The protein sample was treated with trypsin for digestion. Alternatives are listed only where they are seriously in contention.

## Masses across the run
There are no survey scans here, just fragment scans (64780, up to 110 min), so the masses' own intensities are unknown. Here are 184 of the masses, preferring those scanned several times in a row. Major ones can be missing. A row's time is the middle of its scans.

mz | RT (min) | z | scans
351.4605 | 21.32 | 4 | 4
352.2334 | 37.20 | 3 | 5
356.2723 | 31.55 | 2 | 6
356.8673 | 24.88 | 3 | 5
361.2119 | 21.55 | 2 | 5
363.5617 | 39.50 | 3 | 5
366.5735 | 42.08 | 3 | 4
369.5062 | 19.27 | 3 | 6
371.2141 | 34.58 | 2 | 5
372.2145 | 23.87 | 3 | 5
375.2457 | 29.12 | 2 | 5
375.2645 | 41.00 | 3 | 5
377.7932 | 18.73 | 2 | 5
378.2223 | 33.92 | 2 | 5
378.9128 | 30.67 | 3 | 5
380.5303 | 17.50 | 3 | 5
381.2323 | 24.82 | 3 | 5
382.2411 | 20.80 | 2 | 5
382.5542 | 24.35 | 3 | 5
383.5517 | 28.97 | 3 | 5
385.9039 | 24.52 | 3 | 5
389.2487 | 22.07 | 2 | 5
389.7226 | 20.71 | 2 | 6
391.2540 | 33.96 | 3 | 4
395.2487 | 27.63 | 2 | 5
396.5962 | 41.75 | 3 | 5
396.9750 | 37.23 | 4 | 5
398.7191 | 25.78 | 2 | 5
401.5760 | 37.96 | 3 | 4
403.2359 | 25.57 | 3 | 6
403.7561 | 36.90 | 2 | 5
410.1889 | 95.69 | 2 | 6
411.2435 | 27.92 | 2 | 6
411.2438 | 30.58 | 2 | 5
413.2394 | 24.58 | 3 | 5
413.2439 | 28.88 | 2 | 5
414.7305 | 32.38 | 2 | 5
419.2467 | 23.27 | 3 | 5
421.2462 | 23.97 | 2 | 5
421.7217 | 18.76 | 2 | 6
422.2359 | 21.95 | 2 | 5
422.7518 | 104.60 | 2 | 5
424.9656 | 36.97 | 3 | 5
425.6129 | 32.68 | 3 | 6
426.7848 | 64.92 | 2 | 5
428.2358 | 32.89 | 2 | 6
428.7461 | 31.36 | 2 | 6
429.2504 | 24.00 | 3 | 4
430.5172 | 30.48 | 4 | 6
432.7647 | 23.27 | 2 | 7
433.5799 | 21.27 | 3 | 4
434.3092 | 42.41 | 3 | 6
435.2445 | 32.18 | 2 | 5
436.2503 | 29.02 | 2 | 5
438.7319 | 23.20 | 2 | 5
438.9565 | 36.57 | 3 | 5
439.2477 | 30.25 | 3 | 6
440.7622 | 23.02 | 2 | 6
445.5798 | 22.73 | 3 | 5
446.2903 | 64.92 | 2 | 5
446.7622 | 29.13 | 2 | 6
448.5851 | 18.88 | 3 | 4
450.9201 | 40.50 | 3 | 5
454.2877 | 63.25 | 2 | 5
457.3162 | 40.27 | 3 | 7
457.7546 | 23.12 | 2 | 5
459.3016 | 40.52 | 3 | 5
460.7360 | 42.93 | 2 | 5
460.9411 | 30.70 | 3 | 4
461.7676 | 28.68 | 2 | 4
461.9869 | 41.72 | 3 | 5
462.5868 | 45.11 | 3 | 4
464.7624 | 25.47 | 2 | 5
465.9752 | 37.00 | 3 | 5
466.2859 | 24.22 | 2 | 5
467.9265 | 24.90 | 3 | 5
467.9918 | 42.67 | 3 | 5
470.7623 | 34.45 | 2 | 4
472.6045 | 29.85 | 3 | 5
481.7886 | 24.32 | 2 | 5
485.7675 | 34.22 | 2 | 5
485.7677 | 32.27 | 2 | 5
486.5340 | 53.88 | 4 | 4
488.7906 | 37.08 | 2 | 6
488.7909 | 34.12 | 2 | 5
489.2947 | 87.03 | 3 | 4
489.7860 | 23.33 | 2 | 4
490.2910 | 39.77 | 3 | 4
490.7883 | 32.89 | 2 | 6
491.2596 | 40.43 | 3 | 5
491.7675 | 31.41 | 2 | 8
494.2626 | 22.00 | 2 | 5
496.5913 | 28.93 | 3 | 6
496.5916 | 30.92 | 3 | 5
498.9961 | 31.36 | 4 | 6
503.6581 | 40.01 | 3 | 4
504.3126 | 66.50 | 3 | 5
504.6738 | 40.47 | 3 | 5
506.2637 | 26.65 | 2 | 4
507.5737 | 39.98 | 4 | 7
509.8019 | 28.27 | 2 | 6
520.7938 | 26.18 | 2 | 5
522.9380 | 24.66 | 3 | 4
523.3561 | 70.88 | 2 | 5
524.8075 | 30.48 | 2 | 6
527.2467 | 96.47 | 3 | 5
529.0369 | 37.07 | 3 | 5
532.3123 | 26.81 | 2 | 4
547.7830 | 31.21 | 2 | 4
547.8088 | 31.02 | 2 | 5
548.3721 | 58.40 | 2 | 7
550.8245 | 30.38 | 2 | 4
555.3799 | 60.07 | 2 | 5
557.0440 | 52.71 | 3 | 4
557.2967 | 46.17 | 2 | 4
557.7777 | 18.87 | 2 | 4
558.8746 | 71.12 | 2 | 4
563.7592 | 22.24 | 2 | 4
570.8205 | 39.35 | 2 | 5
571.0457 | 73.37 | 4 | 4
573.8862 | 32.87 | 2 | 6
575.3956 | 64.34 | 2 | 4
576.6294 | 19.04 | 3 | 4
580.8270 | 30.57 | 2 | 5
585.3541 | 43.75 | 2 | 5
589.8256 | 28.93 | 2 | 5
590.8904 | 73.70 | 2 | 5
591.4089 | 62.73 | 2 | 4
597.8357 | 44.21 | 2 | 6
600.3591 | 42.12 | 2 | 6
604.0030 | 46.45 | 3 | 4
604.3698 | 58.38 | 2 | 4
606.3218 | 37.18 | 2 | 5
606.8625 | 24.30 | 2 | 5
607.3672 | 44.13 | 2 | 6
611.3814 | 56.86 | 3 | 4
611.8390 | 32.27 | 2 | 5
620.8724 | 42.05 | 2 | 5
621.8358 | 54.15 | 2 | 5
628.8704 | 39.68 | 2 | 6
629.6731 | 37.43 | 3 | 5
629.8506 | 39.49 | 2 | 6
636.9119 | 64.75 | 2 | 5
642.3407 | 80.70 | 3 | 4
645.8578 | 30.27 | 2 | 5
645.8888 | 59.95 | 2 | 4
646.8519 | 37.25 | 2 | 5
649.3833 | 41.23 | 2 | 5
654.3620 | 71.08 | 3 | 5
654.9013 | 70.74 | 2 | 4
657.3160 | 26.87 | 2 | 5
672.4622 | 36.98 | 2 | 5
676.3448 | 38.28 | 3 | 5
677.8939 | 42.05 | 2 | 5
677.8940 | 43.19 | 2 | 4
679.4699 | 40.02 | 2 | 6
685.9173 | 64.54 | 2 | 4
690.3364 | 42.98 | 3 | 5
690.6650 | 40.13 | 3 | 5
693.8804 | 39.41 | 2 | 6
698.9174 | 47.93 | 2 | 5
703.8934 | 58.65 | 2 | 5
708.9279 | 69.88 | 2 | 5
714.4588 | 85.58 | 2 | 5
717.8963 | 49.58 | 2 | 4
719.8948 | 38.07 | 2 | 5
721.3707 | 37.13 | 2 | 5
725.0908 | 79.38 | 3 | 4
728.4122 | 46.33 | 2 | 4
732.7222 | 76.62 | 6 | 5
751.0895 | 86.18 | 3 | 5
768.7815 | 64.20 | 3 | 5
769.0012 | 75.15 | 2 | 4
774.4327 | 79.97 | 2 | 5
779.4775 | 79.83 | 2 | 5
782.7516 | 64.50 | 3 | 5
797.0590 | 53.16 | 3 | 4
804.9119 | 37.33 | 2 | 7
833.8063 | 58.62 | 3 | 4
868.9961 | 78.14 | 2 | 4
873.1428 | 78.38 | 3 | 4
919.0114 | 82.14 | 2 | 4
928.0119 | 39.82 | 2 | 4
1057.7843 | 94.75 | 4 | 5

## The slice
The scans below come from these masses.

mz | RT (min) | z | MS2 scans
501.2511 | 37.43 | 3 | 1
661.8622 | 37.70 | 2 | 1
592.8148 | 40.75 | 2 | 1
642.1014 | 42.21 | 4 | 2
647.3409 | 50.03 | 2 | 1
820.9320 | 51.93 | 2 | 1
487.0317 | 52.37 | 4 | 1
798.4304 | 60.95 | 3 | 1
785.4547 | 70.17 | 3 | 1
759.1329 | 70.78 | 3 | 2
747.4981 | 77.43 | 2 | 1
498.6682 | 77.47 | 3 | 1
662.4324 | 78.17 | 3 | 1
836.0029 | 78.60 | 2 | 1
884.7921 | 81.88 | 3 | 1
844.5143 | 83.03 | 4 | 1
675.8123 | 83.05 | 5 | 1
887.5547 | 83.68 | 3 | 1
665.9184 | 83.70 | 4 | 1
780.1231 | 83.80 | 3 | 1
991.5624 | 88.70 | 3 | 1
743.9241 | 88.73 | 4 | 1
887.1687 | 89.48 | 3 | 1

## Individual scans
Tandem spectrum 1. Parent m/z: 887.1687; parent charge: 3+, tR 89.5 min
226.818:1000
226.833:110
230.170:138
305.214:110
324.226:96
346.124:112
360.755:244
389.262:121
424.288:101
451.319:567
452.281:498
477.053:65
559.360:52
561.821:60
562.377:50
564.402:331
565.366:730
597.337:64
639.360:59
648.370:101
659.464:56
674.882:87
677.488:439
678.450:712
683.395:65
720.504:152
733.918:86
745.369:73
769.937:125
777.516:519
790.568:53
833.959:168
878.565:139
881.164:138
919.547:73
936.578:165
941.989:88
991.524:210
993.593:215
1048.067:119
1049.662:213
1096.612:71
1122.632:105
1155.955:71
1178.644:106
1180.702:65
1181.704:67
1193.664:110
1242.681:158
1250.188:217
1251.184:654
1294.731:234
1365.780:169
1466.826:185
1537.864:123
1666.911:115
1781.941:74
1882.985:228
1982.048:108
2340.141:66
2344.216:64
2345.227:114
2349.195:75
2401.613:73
Best hit: [TMTpro]-FLIVTDEATANMLTDK[TMTpro]LR, confident, 99%
Assignments:
305.21  cleaved tag
346.12  internal-TDE
360.76  y_3^2+
424.29  a_1
452.28  b_1
565.37  b_2
639.36  y_8-17^2+
674.88  y_9-17^2+
678.45  b_3
683.40  y_9^2+
720.50  y_3
733.92  y_10^2+
777.52  b_4
833.96  y_12^2+
878.57  b_5
881.16  prec-18^3+
919.55  y_5-17
936.58  y_5
941.99  y_14^2+
991.52  y_15^2+
993.59  b_6
1048.07  y_16^2+
1049.66  y_6
1122.63  b_7
1180.70  y_7
1181.70  y_7 13C
1193.66  b_8
1466.83  y_10
1537.86  y_11
1666.91  y_12
1781.94  y_13
1882.99  y_14
1982.05  y_15

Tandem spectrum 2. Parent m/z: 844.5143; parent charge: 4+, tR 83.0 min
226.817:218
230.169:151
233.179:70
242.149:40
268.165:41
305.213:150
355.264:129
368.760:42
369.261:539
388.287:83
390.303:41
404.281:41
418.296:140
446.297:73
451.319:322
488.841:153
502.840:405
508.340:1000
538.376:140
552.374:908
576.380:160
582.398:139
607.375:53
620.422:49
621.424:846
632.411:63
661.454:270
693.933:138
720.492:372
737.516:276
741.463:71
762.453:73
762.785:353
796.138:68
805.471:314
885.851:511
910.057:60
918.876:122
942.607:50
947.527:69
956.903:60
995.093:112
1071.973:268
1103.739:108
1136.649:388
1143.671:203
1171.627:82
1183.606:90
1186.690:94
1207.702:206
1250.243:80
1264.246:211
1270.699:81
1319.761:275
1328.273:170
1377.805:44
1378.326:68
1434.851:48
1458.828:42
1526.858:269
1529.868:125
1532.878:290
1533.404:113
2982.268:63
Best hit: [TMTpro]-K[TMTpro]PGLVPADIYRPAAIDQLQVLGK[TMTpro], confident, 99%
Assignments:
242.15  internal-QL
268.17  internal-PGL
305.21  cleaved tag
369.26  b_1^2+
446.30  b_3^2+
451.32  y_1
502.84  b_4^2+
508.34  y_2
552.37  b_5^2+
621.42  y_3
693.93  b_8^2+
720.49  y_4
737.52  b_1
741.46  b_9-18^2+
762.79  b_16^3+
805.47  b_17^3+
885.85  b_19^3+
910.06  b_11^2+
918.88  b_20^3+
995.09  y_15^2+
1103.74  b_5
1136.65  y_18^2+
1143.67  b_16^2+
1207.70  b_17^2+
1264.25  b_18^2+
1319.76  y_22^2+
1328.27  b_19^2+
1377.81  b_20^2+

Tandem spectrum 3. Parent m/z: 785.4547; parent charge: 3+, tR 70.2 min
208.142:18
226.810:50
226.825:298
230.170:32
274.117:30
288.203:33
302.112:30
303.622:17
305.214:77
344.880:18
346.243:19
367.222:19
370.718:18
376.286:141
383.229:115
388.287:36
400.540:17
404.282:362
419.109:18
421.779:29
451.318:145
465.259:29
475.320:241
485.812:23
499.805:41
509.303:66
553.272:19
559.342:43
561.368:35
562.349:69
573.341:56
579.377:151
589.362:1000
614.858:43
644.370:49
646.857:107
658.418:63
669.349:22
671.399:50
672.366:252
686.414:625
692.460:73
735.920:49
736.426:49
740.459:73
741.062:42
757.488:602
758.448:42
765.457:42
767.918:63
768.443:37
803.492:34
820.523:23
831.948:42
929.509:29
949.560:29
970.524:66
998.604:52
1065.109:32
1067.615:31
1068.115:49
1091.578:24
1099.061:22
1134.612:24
Best hit: [TMTpro]-RPQALQFM[Oxidation]LEQIQK[TMTpro], confident, 99%
Assignments:
305.21  cleaved tag
370.72  b_4-17^2+
451.32  y_1
499.81  b_6^2+
561.37  y_2-18
562.35  y_2-17
573.34  b_7^2+
579.38  y_2
646.86  b_8^2+
692.46  y_3
767.92  b_10^2+
803.49  y_4-17
820.52  y_4
831.95  b_11^2+
949.56  y_5
998.60  b_6

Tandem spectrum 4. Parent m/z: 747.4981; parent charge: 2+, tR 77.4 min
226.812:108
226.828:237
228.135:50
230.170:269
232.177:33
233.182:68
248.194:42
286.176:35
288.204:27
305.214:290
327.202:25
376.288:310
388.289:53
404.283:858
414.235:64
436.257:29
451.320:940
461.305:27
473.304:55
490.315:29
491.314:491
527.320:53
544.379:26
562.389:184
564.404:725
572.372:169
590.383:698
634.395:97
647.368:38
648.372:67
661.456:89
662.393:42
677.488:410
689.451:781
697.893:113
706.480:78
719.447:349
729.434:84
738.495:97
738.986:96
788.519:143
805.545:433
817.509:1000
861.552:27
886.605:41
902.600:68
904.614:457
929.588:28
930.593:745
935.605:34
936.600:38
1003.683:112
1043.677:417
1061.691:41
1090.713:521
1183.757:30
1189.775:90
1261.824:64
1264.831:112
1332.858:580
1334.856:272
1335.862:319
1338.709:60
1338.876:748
Best hit: [TMTpro]-VSVVQIIK[TMTpro], confident, 99%
Assignments:
228.14  internal-VQ
286.18  internal-SVV
305.21  cleaved tag
327.20  internal-VVQ
376.29  a_1
404.28  b_1
414.24  internal-SVVQ
451.32  y_1
473.30  b_2-18
491.31  b_2
562.39  a_3
564.40  y_2
572.37  b_3-18
590.38  b_3
661.46  a_4
677.49  y_3
689.45  b_4
738.50  prec-18^2+
738.99  prec-17^2+
788.52  y_4-17
805.55  y_4
817.51  b_5
902.60  a_6
904.61  y_5
930.59  b_6
1003.68  y_6
1043.68  b_7
1090.71  y_7

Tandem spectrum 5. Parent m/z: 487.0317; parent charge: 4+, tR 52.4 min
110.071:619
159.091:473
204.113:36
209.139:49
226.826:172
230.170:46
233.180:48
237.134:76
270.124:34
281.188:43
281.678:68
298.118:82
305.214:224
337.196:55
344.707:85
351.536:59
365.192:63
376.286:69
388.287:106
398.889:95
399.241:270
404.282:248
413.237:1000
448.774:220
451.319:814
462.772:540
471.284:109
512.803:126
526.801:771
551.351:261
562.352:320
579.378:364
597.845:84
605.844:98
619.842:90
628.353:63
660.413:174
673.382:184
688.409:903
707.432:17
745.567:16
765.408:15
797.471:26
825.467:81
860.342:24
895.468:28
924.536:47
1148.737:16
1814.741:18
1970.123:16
Best hit: [TMTpro]-VFHHVQWQQK[TMTpro], confident, 99%
Assignments:
110.07  imm(H)
159.09  imm(W)
209.14  internal-HV-28
237.13  internal-HV
281.68  y_2-17^2+
305.21  cleaved tag
344.71  b_3^2+
351.54  b_6^3+
365.19  internal-HVQ
376.29  a_1
404.28  b_1
413.24  b_4^2+
451.32  y_1
462.77  b_5^2+
526.80  b_6^2+
551.35  b_2
562.35  y_2-17
579.38  y_2
619.84  b_7^2+
660.41  a_3
688.41  b_3
707.43  y_3
797.47  a_4
825.47  b_4
924.54  b_5

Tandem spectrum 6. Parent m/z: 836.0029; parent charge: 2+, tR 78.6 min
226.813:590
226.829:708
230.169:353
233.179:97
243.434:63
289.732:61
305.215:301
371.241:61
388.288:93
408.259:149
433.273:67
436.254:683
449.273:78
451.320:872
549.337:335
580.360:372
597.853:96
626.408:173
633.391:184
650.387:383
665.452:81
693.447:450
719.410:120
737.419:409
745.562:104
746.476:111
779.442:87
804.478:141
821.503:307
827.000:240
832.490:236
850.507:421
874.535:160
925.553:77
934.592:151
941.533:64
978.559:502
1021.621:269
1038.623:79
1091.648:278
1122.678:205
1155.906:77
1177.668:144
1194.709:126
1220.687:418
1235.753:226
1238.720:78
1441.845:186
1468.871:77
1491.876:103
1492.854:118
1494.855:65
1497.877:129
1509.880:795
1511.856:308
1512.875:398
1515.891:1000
Best hit: [TMTpro]-MLTSLQLEK[TMTpro], confident, 99%
Assignments:
305.22  cleaved tag
408.26  a_1
436.25  b_1
451.32  y_1
549.34  b_2
580.36  y_2
650.39  b_3
693.45  y_3
719.41  b_4-18
737.42  b_4
804.48  y_4-17
821.50  y_4
827.00  prec-18^2+
832.49  b_5-18
850.51  b_5
934.59  y_5
978.56  b_6
1021.62  y_6
1091.65  b_7
1122.68  y_7
1220.69  b_8
1235.75  y_8

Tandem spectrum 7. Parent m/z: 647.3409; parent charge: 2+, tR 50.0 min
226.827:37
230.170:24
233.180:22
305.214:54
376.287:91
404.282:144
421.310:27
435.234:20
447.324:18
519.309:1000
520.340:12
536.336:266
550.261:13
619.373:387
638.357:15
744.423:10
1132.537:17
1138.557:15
Best hit: [TMTpro]-INPDDYPR, tentative, 60%
Assignments:
305.21  cleaved tag
435.23  y_3
550.26  y_4
744.42  b_4

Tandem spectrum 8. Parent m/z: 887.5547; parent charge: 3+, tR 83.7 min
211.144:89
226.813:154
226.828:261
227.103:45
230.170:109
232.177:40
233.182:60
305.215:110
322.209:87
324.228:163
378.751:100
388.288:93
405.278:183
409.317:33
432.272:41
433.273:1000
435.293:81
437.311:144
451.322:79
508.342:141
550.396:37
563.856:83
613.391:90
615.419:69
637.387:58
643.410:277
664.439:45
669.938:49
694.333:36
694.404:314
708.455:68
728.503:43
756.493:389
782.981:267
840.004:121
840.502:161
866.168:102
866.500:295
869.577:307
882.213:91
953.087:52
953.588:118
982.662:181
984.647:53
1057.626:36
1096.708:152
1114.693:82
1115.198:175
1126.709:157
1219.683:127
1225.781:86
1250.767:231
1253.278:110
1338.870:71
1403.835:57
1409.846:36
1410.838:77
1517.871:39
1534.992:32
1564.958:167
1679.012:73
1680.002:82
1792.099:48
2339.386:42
Best hit: [TMTpro]-QPLILINPEIVK[TMTpro]GEGK[TMTpro], confident, 99%
Assignments:
211.14  internal-PL
227.10  internal-PE
305.22  cleaved tag
324.23  internal-PLI
405.28  a_1
433.27  b_1
437.31  internal-PLIL
451.32  y_1
508.34  y_2
550.40  internal-PLILI
563.86  y_5^2+
613.39  y_6^2+
615.42  a_3
637.39  y_3
643.41  b_3
664.44  internal-PLILIN
669.94  y_7^2+
694.40  y_4
728.50  a_4
756.49  b_4
782.98  y_9^2+
840.00  y_10^2+
840.50  y_10^2+ 13C
869.58  b_5
953.09  y_12^2+
982.66  b_6
1096.71  b_7
1114.69  y_15^2+
1115.20  y_15^2+ 13C
1126.71  y_5
1225.78  y_6
1338.87  y_7
1564.96  y_9
1679.01  y_10
1680.00  y_10 13C
1792.10  y_11

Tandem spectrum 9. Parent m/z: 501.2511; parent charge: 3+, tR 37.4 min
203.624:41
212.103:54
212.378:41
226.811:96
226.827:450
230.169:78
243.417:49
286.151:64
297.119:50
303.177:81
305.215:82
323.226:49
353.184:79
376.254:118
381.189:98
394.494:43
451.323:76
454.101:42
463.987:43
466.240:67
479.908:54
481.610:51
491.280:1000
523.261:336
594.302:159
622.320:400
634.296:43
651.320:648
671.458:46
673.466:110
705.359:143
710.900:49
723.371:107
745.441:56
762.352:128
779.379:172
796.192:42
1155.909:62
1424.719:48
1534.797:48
Best hit: [TMTpro]-ADMTQGAGYQR, confident, 99%
Assignments:
286.15  y_2-17
303.18  y_2
305.22  cleaved tag
376.25  b_1
466.24  y_3
491.28  b_2
523.26  y_4
594.30  y_5
622.32  b_3
634.30  y_6-17
651.32  y_6
705.36  b_4-18
723.37  b_4
762.35  y_7-17
779.38  y_7

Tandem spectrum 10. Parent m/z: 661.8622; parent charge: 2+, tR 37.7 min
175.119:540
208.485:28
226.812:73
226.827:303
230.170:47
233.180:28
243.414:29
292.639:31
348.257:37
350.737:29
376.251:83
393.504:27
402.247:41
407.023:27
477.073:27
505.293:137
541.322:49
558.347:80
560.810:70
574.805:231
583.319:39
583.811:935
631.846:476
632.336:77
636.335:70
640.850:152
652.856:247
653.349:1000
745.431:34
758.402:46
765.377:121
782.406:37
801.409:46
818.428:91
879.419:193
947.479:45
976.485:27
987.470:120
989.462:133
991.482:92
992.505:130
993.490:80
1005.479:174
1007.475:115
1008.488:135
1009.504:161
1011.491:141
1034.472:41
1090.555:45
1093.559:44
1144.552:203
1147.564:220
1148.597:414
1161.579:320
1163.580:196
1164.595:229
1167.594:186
Best hit: [TMTpro]-AEMENLRR, confident, 99%
Assignments:
175.12  y_1
348.26  a_1
376.25  b_1
505.29  b_2
541.32  y_4-17
558.35  y_4
574.81  b_7^2+
636.34  b_3
652.86  prec-18^2+
653.35  prec-17^2+
765.38  b_4
801.41  y_6-17
818.43  y_6
879.42  b_5
947.48  y_7
992.51  b_6
1148.60  b_7

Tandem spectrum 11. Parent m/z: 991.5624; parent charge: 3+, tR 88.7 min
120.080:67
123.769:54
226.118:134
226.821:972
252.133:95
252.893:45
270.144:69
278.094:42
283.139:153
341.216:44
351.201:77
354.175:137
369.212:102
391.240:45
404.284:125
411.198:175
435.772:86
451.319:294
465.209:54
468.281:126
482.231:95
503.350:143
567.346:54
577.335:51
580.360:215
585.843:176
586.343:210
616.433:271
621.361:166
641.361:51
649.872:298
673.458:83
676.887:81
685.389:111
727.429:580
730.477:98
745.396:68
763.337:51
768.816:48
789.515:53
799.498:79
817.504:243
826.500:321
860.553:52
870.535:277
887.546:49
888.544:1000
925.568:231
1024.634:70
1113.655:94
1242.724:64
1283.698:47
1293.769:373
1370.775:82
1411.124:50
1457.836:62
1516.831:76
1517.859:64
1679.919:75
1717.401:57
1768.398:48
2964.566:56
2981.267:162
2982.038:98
Best hit: [TMTpro]-VVLGGSAPQGAGAFYPATVVVFEK[TMTpro], confident, 99%
Assignments:
120.08  imm(F)
226.12  internal-PQ
252.13  internal-PAT-18
270.14  internal-PAT
283.14  internal-PQG
354.18  internal-APQG
369.21  internal-PATV
404.28  b_1
411.20  internal-PQGAG
451.32  y_1
468.28  internal-PATVV
482.23  internal-PQGAGA
503.35  b_2
567.35  internal-PATVVV
580.36  y_2
616.43  b_3
673.46  b_4
727.43  y_3
730.48  b_5
789.52  a_6
799.50  b_6-18
817.50  b_6
826.50  y_4
860.55  a_7
870.54  b_7-18
888.54  b_7
925.57  y_5
1024.63  y_6
1113.66  b_9
1293.77  y_9
1516.83  b_14
1679.92  b_15

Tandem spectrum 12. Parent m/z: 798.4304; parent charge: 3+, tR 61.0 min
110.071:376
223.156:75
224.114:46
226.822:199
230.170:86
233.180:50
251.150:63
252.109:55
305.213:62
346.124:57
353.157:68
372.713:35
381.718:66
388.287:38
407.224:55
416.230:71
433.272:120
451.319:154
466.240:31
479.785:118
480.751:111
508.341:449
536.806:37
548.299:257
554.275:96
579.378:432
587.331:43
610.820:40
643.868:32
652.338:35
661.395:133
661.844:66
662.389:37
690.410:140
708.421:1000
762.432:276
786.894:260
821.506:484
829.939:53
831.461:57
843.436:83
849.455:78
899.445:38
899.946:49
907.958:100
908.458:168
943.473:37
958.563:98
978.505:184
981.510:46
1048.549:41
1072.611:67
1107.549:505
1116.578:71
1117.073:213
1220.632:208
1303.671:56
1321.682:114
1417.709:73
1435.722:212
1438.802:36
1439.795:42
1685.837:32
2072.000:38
Best hit: [TMTpro]-QDLTSEEITNHIEAGK[TMTpro], confident, 99%
Assignments:
110.07  imm(H)
223.16  internal-HI-28
224.11  internal-NH-28
251.15  internal-HI
252.11  internal-NH
305.21  cleaved tag
346.12  internal-SEE
353.16  internal-TNH
433.27  b_1
451.32  y_1
466.24  internal-ITNH
479.79  y_6^2+
508.34  y_2
536.81  y_7^2+
548.30  b_2
579.38  y_3
587.33  y_8^2+
643.87  y_9^2+
690.41  y_4-18
708.42  y_4
762.43  b_4
786.89  b_11^2+
821.51  y_5
843.44  b_12^2+
899.45  b_13-17^2+
899.95  b_13-17^2+ 13C
907.96  b_13^2+
908.46  b_13^2+ 13C
943.47  b_14^2+
958.56  y_6
978.51  b_6
1072.61  y_7
1107.55  b_7
1220.63  b_8
1303.67  b_9-18
1321.68  b_9
1417.71  b_10-18
1435.72  b_10

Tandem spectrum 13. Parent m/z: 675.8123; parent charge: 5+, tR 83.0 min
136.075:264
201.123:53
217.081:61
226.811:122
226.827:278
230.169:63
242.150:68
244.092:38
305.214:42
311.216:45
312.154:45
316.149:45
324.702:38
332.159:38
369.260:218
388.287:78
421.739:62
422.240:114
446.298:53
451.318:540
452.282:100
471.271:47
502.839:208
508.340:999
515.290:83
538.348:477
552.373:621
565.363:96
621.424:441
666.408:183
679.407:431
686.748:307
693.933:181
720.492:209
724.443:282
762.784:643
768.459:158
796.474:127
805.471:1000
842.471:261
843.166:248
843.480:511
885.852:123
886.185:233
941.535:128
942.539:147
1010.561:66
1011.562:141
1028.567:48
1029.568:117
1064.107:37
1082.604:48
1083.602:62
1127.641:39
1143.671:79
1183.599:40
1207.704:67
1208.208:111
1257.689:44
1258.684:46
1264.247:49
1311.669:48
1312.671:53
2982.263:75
The same neutral mass as scan 2, at another charge and at about the same time. Recurring here: scan 2's b_17^2+, b_17^3+, b_18^2+, b_19^3+, y_1, y_2, y_3 and y_4.
Best hit: [TMTpro]-K[TMTpro]PGLVPADIYRPAAIDQLQVLGK[TMTpro], confident, 99%
Assignments:
136.08  imm(Y)
242.15  internal-QL
244.09  internal-DQ
305.21  cleaved tag
311.22  y_3^2+
369.26  b_1^2+
446.30  b_3^2+
451.32  y_1
502.84  b_4^2+
508.34  y_2
552.37  b_5^2+
621.42  y_3
686.75  b_14^3+
693.93  b_8^2+
720.49  y_4
724.44  b_15^3+
762.78  b_16^3+
805.47  b_17^3+
843.17  b_18^3+
885.85  b_19^3+
886.19  b_19^3+ 13C
1127.64  y_18-18^2+
1143.67  b_16^2+
1207.70  b_17^2+
1208.21  b_17^2+ 13C
1264.25  b_18^2+
Apparently also in the isolation window: [TMTpro]-FLNYVSLDTQSK[TMTpro], charge 3, m/z 675.05; its peaks: y_2 538.35, b_2 565.36, y_3 666.41, b_3 679.41, b_4 842.47, b_5 941.54, b_6 1028.57, y_7 1082.60

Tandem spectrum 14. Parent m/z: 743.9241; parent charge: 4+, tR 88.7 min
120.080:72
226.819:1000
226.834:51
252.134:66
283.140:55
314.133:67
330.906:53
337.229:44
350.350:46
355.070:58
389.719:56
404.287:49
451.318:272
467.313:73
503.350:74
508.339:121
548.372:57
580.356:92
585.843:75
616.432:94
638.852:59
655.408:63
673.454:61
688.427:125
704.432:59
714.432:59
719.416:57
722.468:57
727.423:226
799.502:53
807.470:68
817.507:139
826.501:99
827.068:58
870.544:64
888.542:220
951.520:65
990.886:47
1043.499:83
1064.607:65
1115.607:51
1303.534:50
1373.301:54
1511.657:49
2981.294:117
Same neutral mass as scan 11, in a different charge state and at about the same time. Recurring here: that scan's b_3, b_4, b_6, b_7, y_1, y_2, y_3 and y_4.
Best hit: [TMTpro]-VVLGGSAPQGAGAFYPATVVVFEK[TMTpro], fairly confident, 90%
Assignments:
120.08  imm(F)
283.14  internal-PQG
404.29  b_1
451.32  y_1
503.35  b_2
580.36  y_2
616.43  b_3
673.45  b_4
727.42  y_3
799.50  b_6-18
817.51  b_6
826.50  y_4
870.54  b_7-18
888.54  b_7

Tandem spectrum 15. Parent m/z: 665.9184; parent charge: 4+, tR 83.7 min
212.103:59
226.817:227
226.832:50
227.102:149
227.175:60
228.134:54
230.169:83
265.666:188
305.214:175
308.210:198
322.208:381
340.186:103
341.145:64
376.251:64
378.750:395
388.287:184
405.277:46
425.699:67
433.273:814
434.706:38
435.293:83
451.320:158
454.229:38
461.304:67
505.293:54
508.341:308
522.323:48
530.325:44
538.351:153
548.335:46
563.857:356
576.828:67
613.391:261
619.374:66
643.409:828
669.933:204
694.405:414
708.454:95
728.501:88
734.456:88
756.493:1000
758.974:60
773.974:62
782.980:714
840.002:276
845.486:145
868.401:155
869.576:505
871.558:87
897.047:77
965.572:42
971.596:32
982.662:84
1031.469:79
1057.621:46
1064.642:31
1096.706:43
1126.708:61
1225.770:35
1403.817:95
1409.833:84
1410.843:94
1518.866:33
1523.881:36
The same neutral mass as scan 8, at another charge and at about the same time. Shared peaks include that scan's y_4, y_5, y_5^2+, y_6, y_6^2+, y_7^2+, y_9^2+ and y_10^2+.
Best hit: [TMTpro]-QPLILINPEIVK[TMTpro]GEGK[TMTpro], confident, 99%
Assignments:
212.10  internal-NP
227.10  internal-PE
227.18  internal-LI
228.13  internal-IN
305.21  cleaved tag
340.19  internal-PEI
341.15  internal-NPE
405.28  a_1
433.27  b_1
451.32  y_1
454.23  internal-INPE
508.34  y_2
522.32  y_9^3+
530.33  b_2
563.86  y_5^2+
613.39  y_6^2+
619.37  y_3-18
643.41  b_3
669.93  y_7^2+
694.41  y_4
728.50  a_4
734.46  y_8^2+
756.49  b_4
773.97  y_9-18^2+
782.98  y_9^2+
840.00  y_10^2+
869.58  b_5
871.56  internal-PEIVK[TMTpro]
982.66  b_6
1096.71  b_7
1126.71  y_5
1225.77  y_6

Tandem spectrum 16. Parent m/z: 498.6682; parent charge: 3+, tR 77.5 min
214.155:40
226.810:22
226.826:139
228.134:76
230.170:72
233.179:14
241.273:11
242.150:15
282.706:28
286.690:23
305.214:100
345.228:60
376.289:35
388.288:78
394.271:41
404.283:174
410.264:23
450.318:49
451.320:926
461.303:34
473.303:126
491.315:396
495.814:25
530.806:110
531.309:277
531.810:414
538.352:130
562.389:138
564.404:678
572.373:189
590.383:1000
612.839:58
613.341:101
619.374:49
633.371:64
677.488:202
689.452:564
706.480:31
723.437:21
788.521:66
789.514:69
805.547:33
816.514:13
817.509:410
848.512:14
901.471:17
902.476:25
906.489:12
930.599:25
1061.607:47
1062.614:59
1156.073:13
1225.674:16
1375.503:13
The same neutral mass as scan 4, at another charge and at about the same time. Recurring here: that scan's b_3, b_4, b_5, b_6, y_1, y_2, y_3 and y_4.
Best hit: [TMTpro]-VSVVQIIK[TMTpro], confident, 99%
Assignments:
214.16  internal-QI-28
228.13  internal-VQ
242.15  internal-QI
282.71  y_2^2+
305.21  cleaved tag
376.29  a_1
404.28  b_1
451.32  y_1
473.30  b_2-18
491.32  b_2
562.39  a_3
564.40  y_2
572.37  b_3-18
590.38  b_3
677.49  y_3
689.45  b_4
788.52  y_4-17
789.51  a_5
805.55  y_4
817.51  b_5
930.60  b_6

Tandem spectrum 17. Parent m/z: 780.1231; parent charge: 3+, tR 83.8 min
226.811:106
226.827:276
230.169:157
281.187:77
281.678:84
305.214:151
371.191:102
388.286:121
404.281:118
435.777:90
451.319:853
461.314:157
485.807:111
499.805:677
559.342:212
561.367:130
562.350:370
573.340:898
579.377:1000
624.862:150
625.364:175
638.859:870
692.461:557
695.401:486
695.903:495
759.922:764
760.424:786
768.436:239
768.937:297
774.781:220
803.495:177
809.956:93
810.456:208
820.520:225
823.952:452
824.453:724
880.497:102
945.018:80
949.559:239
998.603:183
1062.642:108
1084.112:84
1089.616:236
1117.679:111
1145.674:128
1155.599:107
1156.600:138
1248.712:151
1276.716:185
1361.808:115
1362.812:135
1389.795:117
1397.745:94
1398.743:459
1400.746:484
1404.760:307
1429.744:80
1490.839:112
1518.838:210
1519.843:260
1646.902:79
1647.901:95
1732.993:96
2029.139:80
Against scan 3, the neutral mass is about 15.99 Da lighter. Shared peaks include scan 3's b_6, b_6^2+, b_7^2+, y_1, y_2, y_3, y_4 and y_5. Shifted by that mass, divided by the ion's charge: that scan's b_8^2+ to 638.86, b_10^2+ to 759.92, b_11^2+ to 823.95.
Best hit: [TMTpro]-RPQALQFMLEQIQK[TMTpro], confident, 99%
Assignments:
281.68  y_2-17^2+
305.21  cleaved tag
371.19  internal-LEQ
435.78  b_5^2+
451.32  y_1
461.31  b_1
499.81  b_6^2+
561.37  y_2-18
562.35  y_2-17
573.34  b_7^2+
579.38  y_2
638.86  b_8^2+
692.46  y_3
695.40  b_9^2+
695.90  b_9^2+ 13C
759.92  b_10^2+
760.42  b_10^2+ 13C
803.50  y_4-17
820.52  y_4
823.95  b_11^2+
824.45  b_11^2+ 13C
880.50  b_12^2+
949.56  y_5
998.60  b_6
1062.64  y_6
1117.68  a_7
1145.67  b_7
1248.71  a_8
1276.72  b_8
1361.81  a_9
1362.81  a_9 13C
1389.80  b_9
1490.84  a_10
1518.84  b_10
1519.84  b_10 13C
1646.90  b_11
1647.90  b_11 13C

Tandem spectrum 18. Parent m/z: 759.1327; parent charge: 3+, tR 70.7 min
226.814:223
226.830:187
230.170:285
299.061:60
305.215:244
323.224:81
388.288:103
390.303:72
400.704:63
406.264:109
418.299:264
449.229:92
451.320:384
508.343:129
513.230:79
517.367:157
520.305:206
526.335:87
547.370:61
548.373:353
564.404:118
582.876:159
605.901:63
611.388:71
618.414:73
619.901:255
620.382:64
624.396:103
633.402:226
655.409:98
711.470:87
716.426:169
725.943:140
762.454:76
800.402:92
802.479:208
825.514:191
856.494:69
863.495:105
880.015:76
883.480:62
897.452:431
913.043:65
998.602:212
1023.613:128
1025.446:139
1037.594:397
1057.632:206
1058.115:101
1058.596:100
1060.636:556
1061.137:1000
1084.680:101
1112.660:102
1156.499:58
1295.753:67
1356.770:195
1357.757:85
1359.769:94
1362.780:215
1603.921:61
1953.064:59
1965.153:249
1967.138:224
Best hit: [TMTpro]-LVTTSK[TMTpro]PDNFLK[TMTpro], confident, 99%
Assignments:
305.22  cleaved tag
390.30  a_1
418.30  b_1
451.32  y_1
517.37  b_2
564.40  y_2
611.39  b_6-17^2+
618.41  b_3
619.90  b_6^2+
711.47  y_3
725.94  b_8^2+
825.51  y_4
856.49  b_10^2+
880.02  y_10^2+
913.04  b_11^2+
1037.59  y_6

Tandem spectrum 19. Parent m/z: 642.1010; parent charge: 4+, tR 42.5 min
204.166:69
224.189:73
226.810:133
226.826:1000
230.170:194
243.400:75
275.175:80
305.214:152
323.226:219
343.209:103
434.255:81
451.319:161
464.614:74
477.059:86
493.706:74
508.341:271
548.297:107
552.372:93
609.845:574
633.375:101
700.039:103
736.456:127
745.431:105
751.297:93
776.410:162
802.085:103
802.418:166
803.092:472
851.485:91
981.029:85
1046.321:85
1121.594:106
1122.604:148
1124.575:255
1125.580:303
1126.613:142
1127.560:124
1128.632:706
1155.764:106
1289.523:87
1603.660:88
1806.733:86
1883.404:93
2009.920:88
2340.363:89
Best hit: no confident match

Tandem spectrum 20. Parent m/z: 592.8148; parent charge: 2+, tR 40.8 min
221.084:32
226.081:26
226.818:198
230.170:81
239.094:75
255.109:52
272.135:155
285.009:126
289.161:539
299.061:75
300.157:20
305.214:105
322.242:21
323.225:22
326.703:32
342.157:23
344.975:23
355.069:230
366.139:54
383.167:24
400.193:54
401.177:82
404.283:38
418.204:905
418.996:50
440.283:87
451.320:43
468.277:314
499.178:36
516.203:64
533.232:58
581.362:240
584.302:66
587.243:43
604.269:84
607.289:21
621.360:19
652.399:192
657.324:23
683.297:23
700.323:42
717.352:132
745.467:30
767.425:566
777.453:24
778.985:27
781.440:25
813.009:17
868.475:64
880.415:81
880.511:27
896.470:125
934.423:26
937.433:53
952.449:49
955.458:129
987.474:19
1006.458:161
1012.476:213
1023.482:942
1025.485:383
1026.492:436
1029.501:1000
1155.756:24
Best hit: [TMTpro]-YLADENR, fairly confident, 95%
Assignments:
272.14  y_2-17
289.16  y_2
300.16  internal-LAD
305.21  cleaved tag
400.19  y_3-18
401.18  y_3-17
418.20  y_3
440.28  a_1
468.28  b_1
516.20  y_4-17
533.23  y_4
581.36  b_2
584.30  prec-17^2+
587.24  y_5-17
604.27  y_5
652.40  b_3
700.32  y_6-17
717.35  y_6
767.43  b_4
868.48  a_5
896.47  b_5

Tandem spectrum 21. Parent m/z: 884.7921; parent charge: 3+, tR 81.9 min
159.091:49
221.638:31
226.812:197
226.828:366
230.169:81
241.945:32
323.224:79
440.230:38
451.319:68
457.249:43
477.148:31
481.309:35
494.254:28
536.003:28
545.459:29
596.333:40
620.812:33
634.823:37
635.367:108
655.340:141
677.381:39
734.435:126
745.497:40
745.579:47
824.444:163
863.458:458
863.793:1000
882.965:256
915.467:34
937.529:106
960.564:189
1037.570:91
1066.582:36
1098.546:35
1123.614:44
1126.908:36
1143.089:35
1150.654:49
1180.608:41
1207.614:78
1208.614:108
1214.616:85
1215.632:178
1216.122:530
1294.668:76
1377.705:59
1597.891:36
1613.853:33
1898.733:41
Best hit: [TMTpro]-GFSIDLWAM[Oxidation]PVQRPYNPNAR, fairly confident, 90%
Assignments:
159.09  imm(W)
440.23  y_4-17
457.25  y_4
481.31  a_2
494.25  y_8^2+
596.33  b_3
824.44  b_5
863.46  prec-64^3+
863.79  prec-64^3+ 13C
937.53  b_6
1098.55  b_16^2+
1123.61  b_7
1214.62  y_10
1294.67  y_11-17

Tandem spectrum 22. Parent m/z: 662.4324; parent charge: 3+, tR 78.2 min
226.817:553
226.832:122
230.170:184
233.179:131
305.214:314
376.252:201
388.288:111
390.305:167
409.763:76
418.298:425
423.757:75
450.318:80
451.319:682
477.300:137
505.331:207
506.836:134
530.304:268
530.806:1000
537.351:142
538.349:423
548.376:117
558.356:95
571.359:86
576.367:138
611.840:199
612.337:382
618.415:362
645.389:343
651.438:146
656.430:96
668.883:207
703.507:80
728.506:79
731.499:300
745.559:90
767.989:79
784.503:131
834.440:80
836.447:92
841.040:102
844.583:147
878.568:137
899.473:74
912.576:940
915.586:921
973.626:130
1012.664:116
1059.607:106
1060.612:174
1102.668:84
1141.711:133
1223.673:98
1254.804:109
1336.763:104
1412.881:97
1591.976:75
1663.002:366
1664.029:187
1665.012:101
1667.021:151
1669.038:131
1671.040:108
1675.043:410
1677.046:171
Best hit: [TMTpro]-LSLIIEEK[TMTpro]K[TMTpro], confident, 99%
Assignments:
305.21  cleaved tag
390.31  a_1
418.30  b_1
451.32  y_1
505.33  b_2
506.84  y_3^2+
571.36  y_4^2+
618.42  b_3
656.43  prec-18^3+
703.51  a_4
731.50  b_4
767.99  b_8^2+
784.50  y_8^2+
844.58  b_5
973.63  b_6
1012.66  y_3
1102.67  b_7
1141.71  y_4
Apparently also in the isolation window: [TMTpro]-RAQSVVDYLISK[TMTpro], charge 3, m/z 663.07; its peaks: y_2 538.35, y_3 651.44, b_7 1060.61, b_8 1223.67, b_9 1336.76

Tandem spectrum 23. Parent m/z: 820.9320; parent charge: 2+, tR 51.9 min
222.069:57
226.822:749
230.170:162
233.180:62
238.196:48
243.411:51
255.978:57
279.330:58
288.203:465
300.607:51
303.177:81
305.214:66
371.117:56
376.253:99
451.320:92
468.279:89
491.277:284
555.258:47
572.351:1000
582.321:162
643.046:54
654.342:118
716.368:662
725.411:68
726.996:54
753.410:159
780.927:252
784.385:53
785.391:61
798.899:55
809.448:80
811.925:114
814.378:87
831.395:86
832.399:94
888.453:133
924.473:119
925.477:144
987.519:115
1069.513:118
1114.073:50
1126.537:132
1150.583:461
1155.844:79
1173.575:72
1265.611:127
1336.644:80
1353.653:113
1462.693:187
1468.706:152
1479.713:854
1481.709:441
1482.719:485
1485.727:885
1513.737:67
Best hit: [TMTpro]-ADYVSNDGIVAGR, confident, 99%
Assignments:
303.18  y_3
305.21  cleaved tag
376.25  b_1
491.28  b_2
572.35  y_6
654.34  b_3
725.41  a_4
753.41  b_4
811.93  prec-18^2+
888.45  y_9
987.52  y_10
1069.51  b_7
1126.54  b_8
1150.58  y_11
1265.61  y_12

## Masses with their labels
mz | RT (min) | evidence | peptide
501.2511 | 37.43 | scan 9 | [TMTpro]-ADMTQGAGYQR
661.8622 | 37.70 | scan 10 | [TMTpro]-AEMENLRR
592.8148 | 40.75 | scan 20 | [TMTpro]-YLADENR
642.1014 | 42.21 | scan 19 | no label
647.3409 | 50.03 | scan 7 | [TMTpro]-INPDDYPR (uncertain)
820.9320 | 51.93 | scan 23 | [TMTpro]-ADYVSNDGIVAGR
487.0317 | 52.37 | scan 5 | [TMTpro]-VFHHVQWQQK[TMTpro]
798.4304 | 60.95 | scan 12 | [TMTpro]-QDLTSEEITNHIEAGK[TMTpro]
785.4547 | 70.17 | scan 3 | [TMTpro]-RPQALQFM[Oxidation]LEQIQK[TMTpro]
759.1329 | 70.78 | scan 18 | [TMTpro]-LVTTSK[TMTpro]PDNFLK[TMTpro]
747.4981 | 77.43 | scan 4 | [TMTpro]-VSVVQIIK[TMTpro]
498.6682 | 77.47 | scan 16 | [TMTpro]-VSVVQIIK[TMTpro]
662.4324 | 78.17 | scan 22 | [TMTpro]-LSLIIEEK[TMTpro]K[TMTpro]
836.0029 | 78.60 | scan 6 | [TMTpro]-MLTSLQLEK[TMTpro]
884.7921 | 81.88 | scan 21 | [TMTpro]-GFSIDLWAM[Oxidation]PVQRPYNPNAR
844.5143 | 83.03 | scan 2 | [TMTpro]-K[TMTpro]PGLVPADIYRPAAIDQLQVLGK[TMTpro]
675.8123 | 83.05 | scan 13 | [TMTpro]-K[TMTpro]PGLVPADIYRPAAIDQLQVLGK[TMTpro]
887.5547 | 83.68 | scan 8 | [TMTpro]-QPLILINPEIVK[TMTpro]GEGK[TMTpro]
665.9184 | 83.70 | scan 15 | [TMTpro]-QPLILINPEIVK[TMTpro]GEGK[TMTpro]
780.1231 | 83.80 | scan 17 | [TMTpro]-RPQALQFMLEQIQK[TMTpro]
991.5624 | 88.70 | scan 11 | [TMTpro]-VVLGGSAPQGAGAFYPATVVVFEK[TMTpro]
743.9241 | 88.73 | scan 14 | [TMTpro]-VVLGGSAPQGAGAFYPATVVVFEK[TMTpro]
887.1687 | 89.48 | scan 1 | [TMTpro]-FLIVTDEATANMLTDK[TMTpro]LR